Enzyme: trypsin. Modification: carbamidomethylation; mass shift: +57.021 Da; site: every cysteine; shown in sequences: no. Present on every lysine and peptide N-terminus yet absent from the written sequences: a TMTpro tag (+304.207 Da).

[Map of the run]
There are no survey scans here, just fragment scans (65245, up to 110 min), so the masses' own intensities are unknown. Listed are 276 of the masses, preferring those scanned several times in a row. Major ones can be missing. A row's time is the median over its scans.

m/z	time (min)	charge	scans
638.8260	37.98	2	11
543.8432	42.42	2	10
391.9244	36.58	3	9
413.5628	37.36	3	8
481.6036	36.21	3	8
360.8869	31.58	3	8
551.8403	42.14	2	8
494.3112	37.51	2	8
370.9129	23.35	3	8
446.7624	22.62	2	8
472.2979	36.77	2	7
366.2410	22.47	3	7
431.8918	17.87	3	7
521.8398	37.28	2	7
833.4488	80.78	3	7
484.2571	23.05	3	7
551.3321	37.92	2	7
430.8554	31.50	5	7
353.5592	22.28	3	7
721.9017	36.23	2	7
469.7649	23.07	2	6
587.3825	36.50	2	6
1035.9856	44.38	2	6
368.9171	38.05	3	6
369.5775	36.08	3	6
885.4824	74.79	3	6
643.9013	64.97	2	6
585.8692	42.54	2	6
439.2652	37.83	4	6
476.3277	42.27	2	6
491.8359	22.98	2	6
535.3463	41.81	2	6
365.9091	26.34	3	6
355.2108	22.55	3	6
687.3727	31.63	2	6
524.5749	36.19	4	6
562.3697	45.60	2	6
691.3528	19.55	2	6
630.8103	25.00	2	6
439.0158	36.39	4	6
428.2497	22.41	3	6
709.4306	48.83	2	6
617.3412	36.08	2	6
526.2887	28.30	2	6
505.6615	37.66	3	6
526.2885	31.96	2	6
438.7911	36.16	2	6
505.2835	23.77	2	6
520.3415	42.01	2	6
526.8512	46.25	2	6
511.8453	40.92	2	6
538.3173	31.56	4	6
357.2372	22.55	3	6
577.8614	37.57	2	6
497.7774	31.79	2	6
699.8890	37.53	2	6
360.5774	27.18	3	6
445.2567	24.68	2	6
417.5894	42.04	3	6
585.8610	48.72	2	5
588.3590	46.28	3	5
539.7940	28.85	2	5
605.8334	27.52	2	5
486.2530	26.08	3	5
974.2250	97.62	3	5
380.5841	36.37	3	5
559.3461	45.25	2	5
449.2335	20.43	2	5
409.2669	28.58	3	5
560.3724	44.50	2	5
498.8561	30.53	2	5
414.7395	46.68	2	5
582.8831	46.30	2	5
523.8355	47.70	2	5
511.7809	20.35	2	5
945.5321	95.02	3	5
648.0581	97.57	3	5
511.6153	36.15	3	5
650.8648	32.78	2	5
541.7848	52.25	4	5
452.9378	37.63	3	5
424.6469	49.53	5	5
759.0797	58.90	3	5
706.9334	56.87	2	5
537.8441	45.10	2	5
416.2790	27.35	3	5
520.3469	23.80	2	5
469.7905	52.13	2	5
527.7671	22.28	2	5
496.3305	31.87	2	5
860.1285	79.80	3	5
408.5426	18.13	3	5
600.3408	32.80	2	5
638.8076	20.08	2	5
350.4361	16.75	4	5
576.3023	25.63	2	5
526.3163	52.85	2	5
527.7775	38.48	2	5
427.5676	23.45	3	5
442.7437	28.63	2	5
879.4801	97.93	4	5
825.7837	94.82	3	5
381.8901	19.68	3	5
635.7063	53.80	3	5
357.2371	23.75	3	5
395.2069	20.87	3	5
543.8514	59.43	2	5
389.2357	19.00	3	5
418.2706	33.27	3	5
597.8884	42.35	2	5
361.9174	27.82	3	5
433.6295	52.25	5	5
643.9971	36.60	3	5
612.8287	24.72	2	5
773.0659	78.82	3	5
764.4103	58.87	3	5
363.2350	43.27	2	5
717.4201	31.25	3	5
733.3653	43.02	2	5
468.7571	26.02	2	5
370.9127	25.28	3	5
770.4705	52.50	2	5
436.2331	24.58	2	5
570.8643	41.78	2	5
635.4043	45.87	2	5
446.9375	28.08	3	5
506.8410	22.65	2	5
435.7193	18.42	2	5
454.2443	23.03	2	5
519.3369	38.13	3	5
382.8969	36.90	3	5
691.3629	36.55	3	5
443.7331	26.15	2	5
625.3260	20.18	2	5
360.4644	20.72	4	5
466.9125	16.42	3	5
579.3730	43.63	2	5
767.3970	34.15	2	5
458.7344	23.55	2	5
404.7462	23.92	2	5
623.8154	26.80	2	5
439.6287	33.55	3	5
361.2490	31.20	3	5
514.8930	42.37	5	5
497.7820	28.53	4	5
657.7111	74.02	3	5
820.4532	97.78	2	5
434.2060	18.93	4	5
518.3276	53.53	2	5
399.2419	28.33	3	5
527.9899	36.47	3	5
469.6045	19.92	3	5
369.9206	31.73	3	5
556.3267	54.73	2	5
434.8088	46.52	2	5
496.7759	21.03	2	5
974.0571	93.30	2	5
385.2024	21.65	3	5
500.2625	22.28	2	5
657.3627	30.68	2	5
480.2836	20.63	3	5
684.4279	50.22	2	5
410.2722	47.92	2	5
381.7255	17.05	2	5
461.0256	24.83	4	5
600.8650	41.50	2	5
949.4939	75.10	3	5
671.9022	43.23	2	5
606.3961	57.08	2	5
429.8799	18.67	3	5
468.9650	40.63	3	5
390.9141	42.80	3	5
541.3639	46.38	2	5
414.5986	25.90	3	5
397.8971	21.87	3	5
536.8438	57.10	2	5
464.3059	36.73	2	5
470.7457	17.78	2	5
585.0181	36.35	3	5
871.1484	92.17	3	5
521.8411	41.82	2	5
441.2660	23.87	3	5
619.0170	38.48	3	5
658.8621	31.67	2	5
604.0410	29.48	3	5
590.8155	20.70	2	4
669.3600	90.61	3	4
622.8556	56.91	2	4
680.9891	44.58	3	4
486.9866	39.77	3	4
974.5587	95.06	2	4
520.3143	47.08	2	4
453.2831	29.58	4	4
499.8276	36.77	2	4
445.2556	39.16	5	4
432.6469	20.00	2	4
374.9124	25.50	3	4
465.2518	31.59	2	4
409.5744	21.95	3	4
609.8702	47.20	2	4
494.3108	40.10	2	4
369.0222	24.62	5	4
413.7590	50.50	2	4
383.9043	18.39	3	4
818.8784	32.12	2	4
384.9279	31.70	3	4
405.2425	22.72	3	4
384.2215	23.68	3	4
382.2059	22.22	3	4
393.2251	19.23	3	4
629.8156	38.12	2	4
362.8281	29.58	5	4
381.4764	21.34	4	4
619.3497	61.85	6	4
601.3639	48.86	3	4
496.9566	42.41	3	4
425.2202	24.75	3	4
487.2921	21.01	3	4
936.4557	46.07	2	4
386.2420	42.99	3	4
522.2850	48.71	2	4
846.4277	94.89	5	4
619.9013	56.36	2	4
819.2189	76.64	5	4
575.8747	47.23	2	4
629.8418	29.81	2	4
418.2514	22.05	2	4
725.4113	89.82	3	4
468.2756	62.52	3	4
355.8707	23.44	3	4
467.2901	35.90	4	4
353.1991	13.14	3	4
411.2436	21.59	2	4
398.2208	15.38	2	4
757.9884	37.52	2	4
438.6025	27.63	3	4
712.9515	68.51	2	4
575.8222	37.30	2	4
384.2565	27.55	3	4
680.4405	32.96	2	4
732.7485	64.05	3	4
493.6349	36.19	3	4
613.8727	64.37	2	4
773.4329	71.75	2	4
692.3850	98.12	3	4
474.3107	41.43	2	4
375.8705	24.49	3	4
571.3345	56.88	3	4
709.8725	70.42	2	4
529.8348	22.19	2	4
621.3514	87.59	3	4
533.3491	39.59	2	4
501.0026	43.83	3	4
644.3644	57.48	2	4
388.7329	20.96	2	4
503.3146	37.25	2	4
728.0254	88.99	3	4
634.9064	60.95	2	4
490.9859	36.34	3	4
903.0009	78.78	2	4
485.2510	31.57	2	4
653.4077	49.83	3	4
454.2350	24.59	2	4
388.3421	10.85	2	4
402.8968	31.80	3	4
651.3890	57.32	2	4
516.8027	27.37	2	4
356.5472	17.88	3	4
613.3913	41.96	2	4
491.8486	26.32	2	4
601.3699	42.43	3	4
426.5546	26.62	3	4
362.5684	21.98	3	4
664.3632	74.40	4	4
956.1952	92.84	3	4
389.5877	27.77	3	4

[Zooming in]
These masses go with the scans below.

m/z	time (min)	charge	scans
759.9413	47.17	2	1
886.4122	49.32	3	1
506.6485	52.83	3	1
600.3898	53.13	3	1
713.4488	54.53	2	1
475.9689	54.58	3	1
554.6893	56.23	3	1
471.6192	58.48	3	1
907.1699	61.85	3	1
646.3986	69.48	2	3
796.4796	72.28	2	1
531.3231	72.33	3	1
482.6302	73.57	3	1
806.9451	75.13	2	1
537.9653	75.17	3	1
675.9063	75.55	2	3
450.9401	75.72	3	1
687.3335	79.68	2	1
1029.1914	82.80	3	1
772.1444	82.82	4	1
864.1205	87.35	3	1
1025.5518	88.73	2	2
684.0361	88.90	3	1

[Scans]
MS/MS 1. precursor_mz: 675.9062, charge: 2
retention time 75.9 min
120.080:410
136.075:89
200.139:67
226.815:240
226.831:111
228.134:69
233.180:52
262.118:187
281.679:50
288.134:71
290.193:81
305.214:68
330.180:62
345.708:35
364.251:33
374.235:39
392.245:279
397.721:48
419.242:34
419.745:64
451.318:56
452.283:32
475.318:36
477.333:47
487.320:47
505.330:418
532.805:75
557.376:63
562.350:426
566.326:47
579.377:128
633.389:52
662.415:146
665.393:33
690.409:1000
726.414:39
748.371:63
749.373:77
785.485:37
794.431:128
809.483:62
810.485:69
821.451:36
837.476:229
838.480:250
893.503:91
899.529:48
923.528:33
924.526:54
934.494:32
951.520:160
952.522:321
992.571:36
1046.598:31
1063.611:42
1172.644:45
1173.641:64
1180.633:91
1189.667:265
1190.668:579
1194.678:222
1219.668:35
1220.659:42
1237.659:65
Interpretation: FNVEVVAIR - 90%
Matched peaks: Imm-F 120.080; b4 794.431; b5 893.503; whole tag 305.214; y5 557.376; y8 899.529; b2 566.326; b7 1063.611; y7 785.485; b6 992.571; b3 665.393; b1 452.283

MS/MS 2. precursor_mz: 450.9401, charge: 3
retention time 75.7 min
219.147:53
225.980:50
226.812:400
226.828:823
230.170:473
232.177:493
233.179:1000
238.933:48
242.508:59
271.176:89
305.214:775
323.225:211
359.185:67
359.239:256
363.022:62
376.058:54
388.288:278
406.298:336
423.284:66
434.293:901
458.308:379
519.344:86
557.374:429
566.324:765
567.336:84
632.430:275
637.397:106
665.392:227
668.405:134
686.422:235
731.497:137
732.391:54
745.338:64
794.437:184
Same neutral mass as scan 1, at another charge and at about the same time. The peaks in common include scan 1's b2, b3, b4 and y5.
Interpretation: FNVEVVAIR - 99%
Matched peaks: whole tag 305.214; b2 566.324; y5 557.374; y4 458.308; y3 359.239; y6 686.422; b3 665.392; b4 794.437; y6-18 668.405; a3 637.397; y2-17 271.176

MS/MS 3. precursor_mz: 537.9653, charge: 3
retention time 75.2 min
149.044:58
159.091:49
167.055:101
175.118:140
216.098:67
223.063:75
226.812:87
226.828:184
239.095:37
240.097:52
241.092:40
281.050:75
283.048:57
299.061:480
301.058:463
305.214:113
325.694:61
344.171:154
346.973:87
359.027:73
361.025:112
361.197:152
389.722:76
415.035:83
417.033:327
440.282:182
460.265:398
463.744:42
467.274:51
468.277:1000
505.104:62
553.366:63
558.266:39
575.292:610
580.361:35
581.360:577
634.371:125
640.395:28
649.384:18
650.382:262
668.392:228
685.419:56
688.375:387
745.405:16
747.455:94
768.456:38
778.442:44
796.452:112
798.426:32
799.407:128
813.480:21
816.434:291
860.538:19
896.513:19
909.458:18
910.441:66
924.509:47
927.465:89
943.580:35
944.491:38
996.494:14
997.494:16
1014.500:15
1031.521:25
Interpretation: YLSQQIDVWR - 99%
Matched peaks: b1 468.277; y4 575.292; b2 581.360; y3 460.265; y5 688.375; y6 816.434; b3-18 650.382; b3 668.392; a1 440.282; y2-17 344.171; y2 361.197; y1 175.118; y6-17 799.407; whole tag 305.214; b4 796.452; y7-17 927.465; int SQ 216.098; a2 553.366; Imm-W 159.091; b5 924.509; b4-18 778.442; y7-18(2+) 463.744; y4-17 558.266; a4 768.456; y7 944.491; y6-18 798.426; a3 640.395; y8 1031.521; a5 896.513; y8-17 1014.500

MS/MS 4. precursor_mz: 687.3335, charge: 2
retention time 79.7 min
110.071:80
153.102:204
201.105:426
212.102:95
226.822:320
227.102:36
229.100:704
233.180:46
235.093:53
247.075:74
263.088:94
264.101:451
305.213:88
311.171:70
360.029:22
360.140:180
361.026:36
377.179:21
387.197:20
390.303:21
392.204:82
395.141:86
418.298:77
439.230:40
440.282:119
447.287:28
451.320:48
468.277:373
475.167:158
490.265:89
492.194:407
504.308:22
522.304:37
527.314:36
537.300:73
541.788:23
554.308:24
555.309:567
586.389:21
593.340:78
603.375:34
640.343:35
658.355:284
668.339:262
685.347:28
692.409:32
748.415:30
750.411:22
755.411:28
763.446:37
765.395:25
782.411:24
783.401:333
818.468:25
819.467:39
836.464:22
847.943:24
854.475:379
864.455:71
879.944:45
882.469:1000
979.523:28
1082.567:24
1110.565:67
Interpretation: YSMPVPMMN - 99%
Matched peaks: b5 882.469; int MP 229.100; b2 555.309; y2 264.101; int MP-28 201.105; y4 492.194; a5 854.475; b1 468.277; b4 783.401; a3 658.355; b3-18 668.339; int PMM 360.140; y4-17 475.167; a1 440.282; int MM 263.088; whole tag 305.213; y3 395.141; y2-17 247.075; b2-18 537.300; b5-18 864.455; b7 1110.565; int MM-28 235.093; a2 527.314; a4 755.411; b6 979.523; b4-18 765.395; a7 1082.567

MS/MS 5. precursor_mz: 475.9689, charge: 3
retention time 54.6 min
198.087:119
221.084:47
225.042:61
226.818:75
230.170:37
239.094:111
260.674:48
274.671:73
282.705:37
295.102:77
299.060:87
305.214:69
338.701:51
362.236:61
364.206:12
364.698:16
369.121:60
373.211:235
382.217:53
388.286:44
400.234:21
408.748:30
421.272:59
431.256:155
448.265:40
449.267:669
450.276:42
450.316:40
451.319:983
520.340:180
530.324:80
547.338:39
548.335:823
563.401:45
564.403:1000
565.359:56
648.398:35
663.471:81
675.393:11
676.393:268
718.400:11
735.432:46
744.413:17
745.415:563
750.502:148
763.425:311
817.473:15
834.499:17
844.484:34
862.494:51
Interpretation: GSVQSVIK - 99%
Matched peaks: y2 564.403; y1 451.319; b3 548.335; b2 449.267; b5-18 745.415; b5 763.425; b4 676.393; a3 520.340; b2-18 431.256; y4 750.502; y3 663.471; b3-18 530.324; whole tag 305.214; b1 362.236; a2 421.272; b6 862.494; a5 735.432; y2(2+) 282.705; a4 648.398; b6-18 844.484; a6 834.499

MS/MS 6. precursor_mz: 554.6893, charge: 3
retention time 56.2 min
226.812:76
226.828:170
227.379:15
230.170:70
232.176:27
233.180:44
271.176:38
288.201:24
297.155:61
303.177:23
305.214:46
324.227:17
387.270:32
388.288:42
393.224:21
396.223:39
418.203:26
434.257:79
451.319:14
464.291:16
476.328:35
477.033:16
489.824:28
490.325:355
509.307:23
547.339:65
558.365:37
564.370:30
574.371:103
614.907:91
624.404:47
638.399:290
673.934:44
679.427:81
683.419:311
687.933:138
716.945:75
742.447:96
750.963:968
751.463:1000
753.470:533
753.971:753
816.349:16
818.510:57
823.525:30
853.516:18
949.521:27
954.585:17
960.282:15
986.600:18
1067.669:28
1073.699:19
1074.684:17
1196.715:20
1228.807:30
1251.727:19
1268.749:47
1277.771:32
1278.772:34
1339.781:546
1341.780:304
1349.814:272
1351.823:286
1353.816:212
Interpretation: ELKPAQVLR - 99%
Matched peaks: b3(2+) 490.325; y6 683.419; b6(2+) 638.399; b7(2+) 687.933; b5(2+) 574.371; y8(2+) 614.907; b7-17(2+) 679.427; b1 434.257; b2 547.339; int PAQ 297.155; whole tag 305.214; int PAQV 396.223; y2-17 271.176; y7(2+) 558.365; y3 387.270; y8 1228.807; y2 288.201; int PAQVL 509.307

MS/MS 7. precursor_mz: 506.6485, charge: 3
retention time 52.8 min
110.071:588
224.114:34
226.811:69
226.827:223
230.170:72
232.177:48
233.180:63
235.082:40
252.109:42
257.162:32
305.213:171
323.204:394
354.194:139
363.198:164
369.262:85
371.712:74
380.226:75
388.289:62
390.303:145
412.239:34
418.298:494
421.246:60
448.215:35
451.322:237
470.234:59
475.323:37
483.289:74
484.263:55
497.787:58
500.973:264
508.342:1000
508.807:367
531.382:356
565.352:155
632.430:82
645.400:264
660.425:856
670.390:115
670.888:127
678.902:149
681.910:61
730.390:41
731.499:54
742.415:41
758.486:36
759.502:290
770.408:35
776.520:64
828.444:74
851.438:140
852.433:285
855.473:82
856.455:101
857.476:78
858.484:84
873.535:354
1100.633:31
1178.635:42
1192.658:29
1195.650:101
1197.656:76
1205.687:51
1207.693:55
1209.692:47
Interpretation: ILEVNHGK - 99%
Matched peaks: y2 508.342; b3 660.425; Imm-H 110.071; b1 418.298; y3(2+) 323.204; b2 531.382; b5 873.535; p-17(3+) 500.973; y3 645.400; y1 451.322; whole tag 305.213; a1 390.303; a3 632.430; y4(2+) 380.226; y4-17(2+) 371.712; y5-17(2+) 421.246; int NH 252.109; y4-17 742.415; int NH-28 224.114; y7 1100.633

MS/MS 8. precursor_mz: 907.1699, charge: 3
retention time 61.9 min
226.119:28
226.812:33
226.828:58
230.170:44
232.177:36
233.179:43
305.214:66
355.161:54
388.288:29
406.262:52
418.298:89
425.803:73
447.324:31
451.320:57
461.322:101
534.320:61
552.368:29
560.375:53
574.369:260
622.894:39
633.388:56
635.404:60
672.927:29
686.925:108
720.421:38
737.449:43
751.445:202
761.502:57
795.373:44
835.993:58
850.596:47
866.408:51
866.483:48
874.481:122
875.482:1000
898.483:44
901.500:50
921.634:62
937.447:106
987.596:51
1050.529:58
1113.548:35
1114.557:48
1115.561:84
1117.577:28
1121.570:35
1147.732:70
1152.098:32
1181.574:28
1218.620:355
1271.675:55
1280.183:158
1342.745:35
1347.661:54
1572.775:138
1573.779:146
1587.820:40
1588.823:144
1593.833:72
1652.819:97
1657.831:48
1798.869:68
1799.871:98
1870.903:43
Interpretation: LKAPEPQEPALAANSQSFGR - 99%
Matched peaks: y12 1218.620; b5(2+) 574.369; b8(2+) 751.445; y15+i 1573.779; y15 1572.775; b7(2+) 686.925; y9 937.447; b3(2+) 461.322; y17+i 1799.871; b1 418.298; b2(2+) 425.803; b5 1147.732; y17 1798.869; whole tag 305.214; b3 921.634; y10 1050.529; int EPQ 355.161; y13 1347.661; y8 866.408; p-17(3+) 901.500; b2 850.596; y7 795.373; b6(2+) 622.894; y11 1121.570

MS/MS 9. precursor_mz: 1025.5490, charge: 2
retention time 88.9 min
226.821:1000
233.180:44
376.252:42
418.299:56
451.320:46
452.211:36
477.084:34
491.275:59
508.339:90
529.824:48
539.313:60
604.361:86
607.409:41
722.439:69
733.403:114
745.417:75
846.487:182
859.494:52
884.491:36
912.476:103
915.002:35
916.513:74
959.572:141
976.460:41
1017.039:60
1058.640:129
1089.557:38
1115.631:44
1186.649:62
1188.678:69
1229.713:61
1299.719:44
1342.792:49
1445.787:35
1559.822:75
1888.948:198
Interpretation: ADNAGEGGILTLMSLAGR - 90%
Matched peaks: y16 1559.822; y12 1188.678; p-17(2+) 1017.039; b2 491.275; y13-18 1299.719; b1 376.252; b8 976.460; b9 1089.557; y15 1445.787

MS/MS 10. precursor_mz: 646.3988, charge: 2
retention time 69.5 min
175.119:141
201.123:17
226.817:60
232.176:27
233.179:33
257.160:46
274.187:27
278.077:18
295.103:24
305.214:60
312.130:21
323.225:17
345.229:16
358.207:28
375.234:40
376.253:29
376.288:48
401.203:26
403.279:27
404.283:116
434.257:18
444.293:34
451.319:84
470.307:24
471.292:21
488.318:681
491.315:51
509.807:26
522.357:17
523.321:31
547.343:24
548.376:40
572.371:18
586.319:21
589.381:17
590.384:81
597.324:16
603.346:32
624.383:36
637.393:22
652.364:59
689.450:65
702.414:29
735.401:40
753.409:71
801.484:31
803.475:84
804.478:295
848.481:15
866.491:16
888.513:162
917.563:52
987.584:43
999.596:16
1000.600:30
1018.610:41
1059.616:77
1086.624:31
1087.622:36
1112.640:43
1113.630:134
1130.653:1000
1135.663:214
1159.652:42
Interpretation: VSVVDLTVR - 99%
Matched peaks: y4 488.318; b5 804.478; y8 888.513; y1 175.119; b1 404.283; b3 590.384; b4 689.450; whole tag 305.214; b6 917.563; b2 491.315; a1 376.288; y2-17 257.160; b7 1018.610; y3 375.234; y5 603.346; y7 801.484; b7-18 1000.600; y6 702.414; y3-17 358.207; y2 274.187; int SVVD 401.203; y4-18 470.307; p-18(2+) 637.393; y5-17 586.319; y4-17 471.292; b3-18 572.371; int TV 201.123

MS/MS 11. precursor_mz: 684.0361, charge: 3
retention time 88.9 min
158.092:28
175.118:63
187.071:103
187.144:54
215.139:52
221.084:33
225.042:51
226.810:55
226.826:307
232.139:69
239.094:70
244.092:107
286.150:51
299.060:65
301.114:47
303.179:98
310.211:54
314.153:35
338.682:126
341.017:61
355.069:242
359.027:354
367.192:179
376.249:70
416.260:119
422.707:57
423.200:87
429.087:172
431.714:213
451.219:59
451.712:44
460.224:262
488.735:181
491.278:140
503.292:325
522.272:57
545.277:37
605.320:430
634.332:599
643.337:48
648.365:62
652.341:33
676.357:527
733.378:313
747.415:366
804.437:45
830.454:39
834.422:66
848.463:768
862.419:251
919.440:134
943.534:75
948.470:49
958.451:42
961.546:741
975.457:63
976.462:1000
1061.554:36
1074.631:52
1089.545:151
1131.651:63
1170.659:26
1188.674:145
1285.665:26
Same neutral mass as scan 9, at another charge and at about the same time. Recurring here: scan 9's b1, b2, b8, b9 and y12.
Interpretation: ADNAGEGGILTLMSLAGR - 99%
Matched peaks: b8 976.462; y8 848.463; y9 961.546; y6 634.332; b4 676.357; b3 605.320; y7 747.415; y5 503.292; b5 733.378; b6 862.419; b9 1089.545; y12 1188.674; b2 491.278; b7 919.440; y4 416.260; int GEG 244.092; int GE 187.071; y3 303.179; y9-18 943.534; b1 376.249; y2 232.139; a6 834.422; y11 1131.651; y1 175.118; a4 648.365; int LT-28 187.144; y10 1074.631; int LT 215.139; y3-17 286.150; a8 948.470; int DNA 301.114; b8-18 958.451; y8-18 830.454; a9 1061.554; y1-17 158.092; b11-18 1285.665; y12-18 1170.659

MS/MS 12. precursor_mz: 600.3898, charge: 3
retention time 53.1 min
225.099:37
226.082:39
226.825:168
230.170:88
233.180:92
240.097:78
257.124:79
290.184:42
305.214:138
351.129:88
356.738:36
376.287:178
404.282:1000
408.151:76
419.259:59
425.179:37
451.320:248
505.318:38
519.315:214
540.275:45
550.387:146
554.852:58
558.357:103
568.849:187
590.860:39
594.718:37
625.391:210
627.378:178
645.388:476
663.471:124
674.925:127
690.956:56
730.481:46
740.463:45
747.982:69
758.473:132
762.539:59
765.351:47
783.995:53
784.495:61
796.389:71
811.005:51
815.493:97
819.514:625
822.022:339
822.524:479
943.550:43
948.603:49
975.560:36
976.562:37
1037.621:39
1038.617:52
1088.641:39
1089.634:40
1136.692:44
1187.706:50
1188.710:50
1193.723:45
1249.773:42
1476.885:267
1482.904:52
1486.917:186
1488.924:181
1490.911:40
Interpretation: NKGEVLVK - 99%
Matched peaks: y1 451.320; b4(2+) 519.315; b6(2+) 625.391; b5(2+) 568.849; y2 550.387; whole tag 305.214; b7(2+) 674.925; y3 663.471; b1 419.259; y4 762.539; y7(2+) 690.956; y6 948.603; b5 1136.692; b6 1249.773; b4 1037.621; p-17(3+) 594.718

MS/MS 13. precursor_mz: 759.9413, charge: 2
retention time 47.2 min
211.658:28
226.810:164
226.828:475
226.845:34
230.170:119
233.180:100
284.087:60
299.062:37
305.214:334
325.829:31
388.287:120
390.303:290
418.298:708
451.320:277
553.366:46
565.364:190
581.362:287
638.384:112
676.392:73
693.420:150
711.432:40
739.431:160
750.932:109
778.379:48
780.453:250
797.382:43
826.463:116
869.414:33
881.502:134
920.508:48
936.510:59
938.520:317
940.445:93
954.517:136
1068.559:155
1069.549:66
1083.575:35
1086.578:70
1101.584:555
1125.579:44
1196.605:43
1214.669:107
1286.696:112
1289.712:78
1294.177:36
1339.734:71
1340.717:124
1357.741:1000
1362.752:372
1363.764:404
Interpretation: IYGTSQNK - 99%
Matched peaks: b1 418.298; y7 1101.584; whole tag 305.214; y6 938.520; a1 390.303; b2 581.362; y1 451.320; y4 780.453; y2 565.364; b4 739.431; b7 1068.559; y3 693.420; b6 954.517; y5 881.502; b5 826.463; b3 638.384; p-18(2+) 750.932; y3-17 676.392; b6-18 936.510; y6-18 920.508; a2 553.366; a4 711.432; y7-18 1083.575

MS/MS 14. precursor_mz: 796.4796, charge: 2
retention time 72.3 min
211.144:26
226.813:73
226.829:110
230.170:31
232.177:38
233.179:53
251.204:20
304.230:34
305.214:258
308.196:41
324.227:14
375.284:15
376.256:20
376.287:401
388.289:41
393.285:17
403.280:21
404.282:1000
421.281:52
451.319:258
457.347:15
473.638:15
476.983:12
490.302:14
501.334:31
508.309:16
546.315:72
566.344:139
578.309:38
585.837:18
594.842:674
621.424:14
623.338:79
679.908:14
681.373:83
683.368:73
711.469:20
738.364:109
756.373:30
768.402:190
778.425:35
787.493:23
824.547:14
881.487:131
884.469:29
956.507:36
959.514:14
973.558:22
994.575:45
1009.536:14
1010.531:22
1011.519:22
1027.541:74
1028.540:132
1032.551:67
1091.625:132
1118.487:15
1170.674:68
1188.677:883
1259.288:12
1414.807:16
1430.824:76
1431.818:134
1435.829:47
Interpretation: VPPLLSDDK - 99%
Matched peaks: b1 404.282; y8 1188.677; y8(2+) 594.842; a1 376.287; whole tag 305.214; y1 451.319; y4 768.402; y2 566.344; y7 1091.625; y5 881.487; y3 681.373; int PPLLSD 623.338; y7(2+) 546.315; y8-18 1170.674; int PPLL 421.281; y6 994.575; int PPL 308.196; b2 501.334; int PL 211.144; b4 711.469; y8-18(2+) 585.837; int PPLLS 508.309; b5 824.547; int PLL 324.227

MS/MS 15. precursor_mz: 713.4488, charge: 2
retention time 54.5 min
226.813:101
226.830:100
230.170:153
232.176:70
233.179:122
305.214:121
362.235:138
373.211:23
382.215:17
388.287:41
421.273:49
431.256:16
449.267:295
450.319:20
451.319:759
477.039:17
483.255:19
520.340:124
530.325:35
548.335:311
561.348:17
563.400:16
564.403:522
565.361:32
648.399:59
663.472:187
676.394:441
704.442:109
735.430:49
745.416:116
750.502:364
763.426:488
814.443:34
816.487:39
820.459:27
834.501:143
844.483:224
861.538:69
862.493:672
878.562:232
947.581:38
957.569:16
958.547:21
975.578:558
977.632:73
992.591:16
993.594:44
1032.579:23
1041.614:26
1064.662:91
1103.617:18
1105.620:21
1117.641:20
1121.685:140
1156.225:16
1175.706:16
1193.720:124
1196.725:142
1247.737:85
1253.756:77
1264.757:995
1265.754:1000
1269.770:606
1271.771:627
Same neutral mass as scan 5, at another charge and at about the same time. The peaks in common include that scan's b3, b4, b5, b6, y1, y2, y3 and y4.
Interpretation: GSVQSVIK - 99%
Matched peaks: y1 451.319; b6 862.493; b7 975.578; y2 564.403; b5 763.426; b4 676.394; y4 750.502; b3 548.335; b2 449.267; y5 878.562; b6-18 844.483; y3 663.472; a6 834.501; b1 362.235; a3 520.340; whole tag 305.214; b5-18 745.416; p-18(2+) 704.442; y7 1064.662; y6 977.632; y5-17 861.538; a4 648.399; a2 421.273; a5 735.430; a7 947.581; b3-18 530.325; b7-17 958.547; b7-18 957.569; b2-18 431.256

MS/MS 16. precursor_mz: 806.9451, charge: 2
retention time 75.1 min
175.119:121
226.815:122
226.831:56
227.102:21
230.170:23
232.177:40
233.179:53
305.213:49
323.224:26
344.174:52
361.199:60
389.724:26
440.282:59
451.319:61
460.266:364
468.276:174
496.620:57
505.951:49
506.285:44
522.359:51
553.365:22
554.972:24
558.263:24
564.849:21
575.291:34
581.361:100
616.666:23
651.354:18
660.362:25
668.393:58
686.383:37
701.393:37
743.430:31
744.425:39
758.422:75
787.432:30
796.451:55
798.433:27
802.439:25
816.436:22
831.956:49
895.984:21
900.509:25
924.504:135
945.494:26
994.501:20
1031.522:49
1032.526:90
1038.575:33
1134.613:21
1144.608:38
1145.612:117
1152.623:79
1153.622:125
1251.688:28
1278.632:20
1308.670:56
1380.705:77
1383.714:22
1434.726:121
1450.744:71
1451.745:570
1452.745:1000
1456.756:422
Interpretation: YLSQQIDVWR at M+1 - 99%
Matched peaks: y3 460.266; b1 468.276; b5 924.504; b7+i 1153.622; y1 175.119; y9+i 1145.612; b2 581.361; y8+i 1032.526; b7 1152.623; y2 361.199; a1 440.282; b3 668.393; b4 796.451; y2-17 344.174; y8 1031.522; whole tag 305.213; y9 1144.608; y4 575.291; b8 1251.688; y4-17 558.263; y6 816.436; a2 553.365; b7-18 1134.613

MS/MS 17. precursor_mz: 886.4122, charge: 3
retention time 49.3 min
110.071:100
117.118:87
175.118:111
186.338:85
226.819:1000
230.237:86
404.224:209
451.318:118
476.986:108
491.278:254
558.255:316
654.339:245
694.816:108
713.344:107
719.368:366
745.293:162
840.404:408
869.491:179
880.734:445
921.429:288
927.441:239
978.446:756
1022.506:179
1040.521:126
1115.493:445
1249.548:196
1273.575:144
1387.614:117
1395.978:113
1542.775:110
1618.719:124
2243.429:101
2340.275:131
Interpretation: ADYADSLTENGTHGSDSVESAAR - 99%
Matched peaks: y10 978.446; y11 1115.493; p-17(3+) 880.734; b5 840.404; y7 719.368; y11(2+) 558.255; y9 921.429; b2 491.278; b3 654.339; b6 927.441; y4 404.224; b7-18 1022.506; y13 1273.575; b7 1040.521; y14 1387.614; y1 175.118; Imm-H 110.071

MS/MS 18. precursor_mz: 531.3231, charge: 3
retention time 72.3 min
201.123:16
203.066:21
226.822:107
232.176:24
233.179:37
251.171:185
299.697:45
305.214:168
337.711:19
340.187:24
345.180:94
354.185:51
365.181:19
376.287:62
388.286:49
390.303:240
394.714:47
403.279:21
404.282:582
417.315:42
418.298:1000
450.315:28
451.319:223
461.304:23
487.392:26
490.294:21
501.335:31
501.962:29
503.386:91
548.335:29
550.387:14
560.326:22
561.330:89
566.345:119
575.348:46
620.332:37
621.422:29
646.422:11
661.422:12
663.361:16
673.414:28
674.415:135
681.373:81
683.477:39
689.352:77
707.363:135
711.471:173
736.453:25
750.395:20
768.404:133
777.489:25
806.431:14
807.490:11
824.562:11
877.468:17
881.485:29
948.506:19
The same neutral mass as scan 14, in a different charge state and at about the same time. Recurring here: scan 14's b2, b4, b5, y1, y2, y3, y4 and y5.
Interpretation: VPPLLSDDK - 99%
Matched peaks: b1 404.282; y1 451.319; b4 711.471; whole tag 305.214; y4 768.404; y2 566.345; y3 681.373; a1 376.287; a4 683.477; b2 501.335; y2-18 548.335; y5 881.485; y4-18 750.395; y3-18 663.361; b5 824.562
Likely co-fragmented peptide: GVNVLADAVK, charge 3, m/z 532.00; its peaks: b2 461.304; y2 550.387; b3 575.348; y3 621.422; b4 674.415; y4 736.453; y5 807.490

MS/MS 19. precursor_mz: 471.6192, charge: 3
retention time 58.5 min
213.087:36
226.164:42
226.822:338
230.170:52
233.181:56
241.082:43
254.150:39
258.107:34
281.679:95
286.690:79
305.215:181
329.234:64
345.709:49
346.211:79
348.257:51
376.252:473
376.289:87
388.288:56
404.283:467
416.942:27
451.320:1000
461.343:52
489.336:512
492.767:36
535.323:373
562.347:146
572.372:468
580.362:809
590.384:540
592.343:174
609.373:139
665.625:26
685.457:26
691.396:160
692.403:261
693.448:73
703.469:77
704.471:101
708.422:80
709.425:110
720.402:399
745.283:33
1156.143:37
Interpretation: VMGQIEK - 98%
Matched peaks: y1 451.320; y2 580.362; b1 404.283; b4 720.402; b2 535.323; a4 692.403; whole tag 305.215; b3 592.343; y2-18 562.347; y2-18(2+) 281.679; a1 376.289; y3 693.448; y1(2+) 226.164

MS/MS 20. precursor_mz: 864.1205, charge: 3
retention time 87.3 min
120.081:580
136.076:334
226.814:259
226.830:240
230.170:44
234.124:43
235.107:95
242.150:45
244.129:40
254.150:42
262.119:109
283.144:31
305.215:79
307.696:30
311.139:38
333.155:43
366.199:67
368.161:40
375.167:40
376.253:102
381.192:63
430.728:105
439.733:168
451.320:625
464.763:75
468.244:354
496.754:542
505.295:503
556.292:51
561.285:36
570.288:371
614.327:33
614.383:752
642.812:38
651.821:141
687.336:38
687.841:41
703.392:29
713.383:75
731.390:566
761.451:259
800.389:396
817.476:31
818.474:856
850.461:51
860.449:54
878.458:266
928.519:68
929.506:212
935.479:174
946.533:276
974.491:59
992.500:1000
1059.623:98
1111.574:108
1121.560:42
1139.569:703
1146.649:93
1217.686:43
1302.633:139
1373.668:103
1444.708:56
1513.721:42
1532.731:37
Interpretation: AEPEFGGFYAASLQGFYK - 99%
Matched peaks: b7 992.500; y4 818.474; y2 614.383; b8 1139.569; y1 451.320; Imm-F 120.081; b4 731.390; b2 505.295; Imm-Y 136.076; y5 946.533; b5 878.458; y3 761.451; y5-17 929.506; b6 935.479; b9 1302.633; int FGG 262.119; a8 1111.574; b10 1373.668; b1 376.253; y6 1059.623; int YA 235.107; y7 1146.649; whole tag 305.215; b4-18 713.383; b7-18 974.491; b11 1444.708; b5-18 860.449; a5 850.461; int LQ 242.150; y8 1217.686; int QGF 333.155; b12-18 1513.721; b8-18 1121.560; int GFY 368.161; int FY 311.139; int FY-28 283.144; y2(2+) 307.696; a4 703.392

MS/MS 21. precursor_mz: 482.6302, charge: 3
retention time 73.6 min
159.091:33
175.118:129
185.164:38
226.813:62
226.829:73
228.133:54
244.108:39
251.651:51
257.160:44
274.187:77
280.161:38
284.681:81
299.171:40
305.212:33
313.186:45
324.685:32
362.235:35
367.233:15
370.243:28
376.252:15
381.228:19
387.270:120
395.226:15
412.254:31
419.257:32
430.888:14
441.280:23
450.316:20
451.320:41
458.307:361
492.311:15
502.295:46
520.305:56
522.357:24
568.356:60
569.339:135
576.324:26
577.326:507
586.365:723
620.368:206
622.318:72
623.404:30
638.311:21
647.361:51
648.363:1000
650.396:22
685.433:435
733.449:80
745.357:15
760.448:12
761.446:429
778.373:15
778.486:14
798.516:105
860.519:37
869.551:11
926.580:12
Interpretation: GGTGALVQALVR - 99%
Matched peaks: b5 648.363; y5 586.365; b4 577.326; y6 685.433; b6 761.446; y4 458.307; a5 620.368; y5-17 569.339; y1 175.118; y3 387.270; y7 798.516; a6 733.449; y2 274.187; b3 520.305; int VQ 228.133; b3-18 502.295; int QAL 313.186; y2-17 257.160; int VQA 299.171; b7 860.519; b1 362.235; whole tag 305.212; b2 419.257; int ALVQ 412.254; y3-17 370.243; y4-17 441.280; a3 492.311; y9 926.580; y8 869.551

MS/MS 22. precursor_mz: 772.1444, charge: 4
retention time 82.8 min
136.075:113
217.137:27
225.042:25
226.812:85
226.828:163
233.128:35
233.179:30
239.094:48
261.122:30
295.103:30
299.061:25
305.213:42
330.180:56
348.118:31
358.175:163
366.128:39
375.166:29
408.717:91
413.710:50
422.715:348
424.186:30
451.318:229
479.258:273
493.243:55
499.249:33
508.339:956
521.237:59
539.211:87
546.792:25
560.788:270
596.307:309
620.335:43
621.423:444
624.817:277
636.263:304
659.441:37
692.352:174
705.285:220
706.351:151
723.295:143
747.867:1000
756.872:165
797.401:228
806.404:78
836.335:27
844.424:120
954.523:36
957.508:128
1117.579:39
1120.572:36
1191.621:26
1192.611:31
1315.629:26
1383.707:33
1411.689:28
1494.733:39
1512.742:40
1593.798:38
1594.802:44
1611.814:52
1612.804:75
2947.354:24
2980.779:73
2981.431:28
Interpretation: WESHIYAGYTVPPYYDSMIGK - 99%
Matched peaks: b10-18(2+) 747.867; y2 508.339; y3 621.423; b4(2+) 422.715; b7(2+) 596.307; int PPYYD 636.263; b8(2+) 624.817; b5(2+) 479.258; b6(2+) 560.788; y1 451.318; b11-18(2+) 797.401; b10(2+) 756.872; int PPY 358.175; b9(2+) 706.351; int PPYYDS 723.295; b5 957.508; b4 844.424; Imm-Y 136.075; int PYYD 539.211; b11(2+) 806.404; b11+i 1612.804; int PPYY 521.237; b11 1611.814; b4-18(2+) 413.710; b11-18+i 1594.802; b2 620.335; whole tag 305.213; b10 1512.742; b10-18 1494.733; int YDS 366.128; y7 1117.579; b11-18 1593.798; b6 1120.572; y6 954.523; int PY-28 233.128; int YDS-18 348.118; int PYY 424.186; int PY 261.122; b9 1411.689

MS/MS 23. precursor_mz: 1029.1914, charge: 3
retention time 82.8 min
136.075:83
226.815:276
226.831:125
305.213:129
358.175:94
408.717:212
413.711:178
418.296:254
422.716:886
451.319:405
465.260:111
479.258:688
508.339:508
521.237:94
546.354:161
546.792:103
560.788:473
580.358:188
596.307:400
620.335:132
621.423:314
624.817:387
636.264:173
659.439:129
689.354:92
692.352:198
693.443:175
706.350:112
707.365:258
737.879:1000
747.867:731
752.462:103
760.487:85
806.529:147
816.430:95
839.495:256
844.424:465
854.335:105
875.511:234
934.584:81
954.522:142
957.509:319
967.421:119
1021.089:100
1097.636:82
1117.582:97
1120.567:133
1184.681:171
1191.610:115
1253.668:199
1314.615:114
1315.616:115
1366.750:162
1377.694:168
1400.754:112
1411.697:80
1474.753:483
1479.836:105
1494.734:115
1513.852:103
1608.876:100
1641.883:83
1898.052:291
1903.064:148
Same neutral mass as scan 22, at another charge and at about the same time. Shared peaks include scan 22's b8(2+), b9, b9(2+), y1, y2, y3, y6 and y7.
Interpretation: WESHIYAGYTVPPYYDSMIGK - 99%
Matched peaks: y10(2+) 737.879; b4(2+) 422.716; b10-18(2+) 747.867; b5(2+) 479.258; y2 508.339; y10 1474.753; b6(2+) 560.788; b4 844.424; y1 451.319; b7(2+) 596.307; b8(2+) 624.817; b5 957.509; y3 621.423; b3 707.365; y5 839.495; b4-18(2+) 413.711; int PPYYD 636.264; y9 1377.694; y6 954.522; b6 1120.567; b2 620.335; whole tag 305.213; b10-18 1494.734; b7 1191.610; b9(2+) 706.350; y4 752.462; y7 1117.582; a4 816.430; int PPY 358.175; int PPYY 521.237; y9(2+) 689.354; Imm-Y 136.075; b9 1411.697

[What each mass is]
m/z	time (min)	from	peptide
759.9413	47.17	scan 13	IYGTSQNK
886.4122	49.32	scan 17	ADYADSLTENGTHGSDSVESAAR
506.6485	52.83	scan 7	ILEVNHGK
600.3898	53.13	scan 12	NKGEVLVK
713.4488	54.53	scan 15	GSVQSVIK
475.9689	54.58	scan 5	GSVQSVIK
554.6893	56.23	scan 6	ELKPAQVLR
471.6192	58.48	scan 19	VMGQIEK
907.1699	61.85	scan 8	LKAPEPQEPALAANSQSFGR
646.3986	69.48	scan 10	VSVVDLTVR
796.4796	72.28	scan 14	VPPLLSDDK
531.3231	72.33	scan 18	VPPLLSDDK
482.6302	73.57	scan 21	GGTGALVQALVR
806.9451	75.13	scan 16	YLSQQIDVWR at M+1
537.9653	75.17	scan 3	YLSQQIDVWR
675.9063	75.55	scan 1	FNVEVVAIR
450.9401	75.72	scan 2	FNVEVVAIR
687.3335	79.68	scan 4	YSMPVPMMN
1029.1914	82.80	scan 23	WESHIYAGYTVPPYYDSMIGK
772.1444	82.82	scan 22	WESHIYAGYTVPPYYDSMIGK
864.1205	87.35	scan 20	AEPEFGGFYAASLQGFYK
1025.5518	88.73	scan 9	ADNAGEGGILTLMSLAGR
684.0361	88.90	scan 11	ADNAGEGGILTLMSLAGR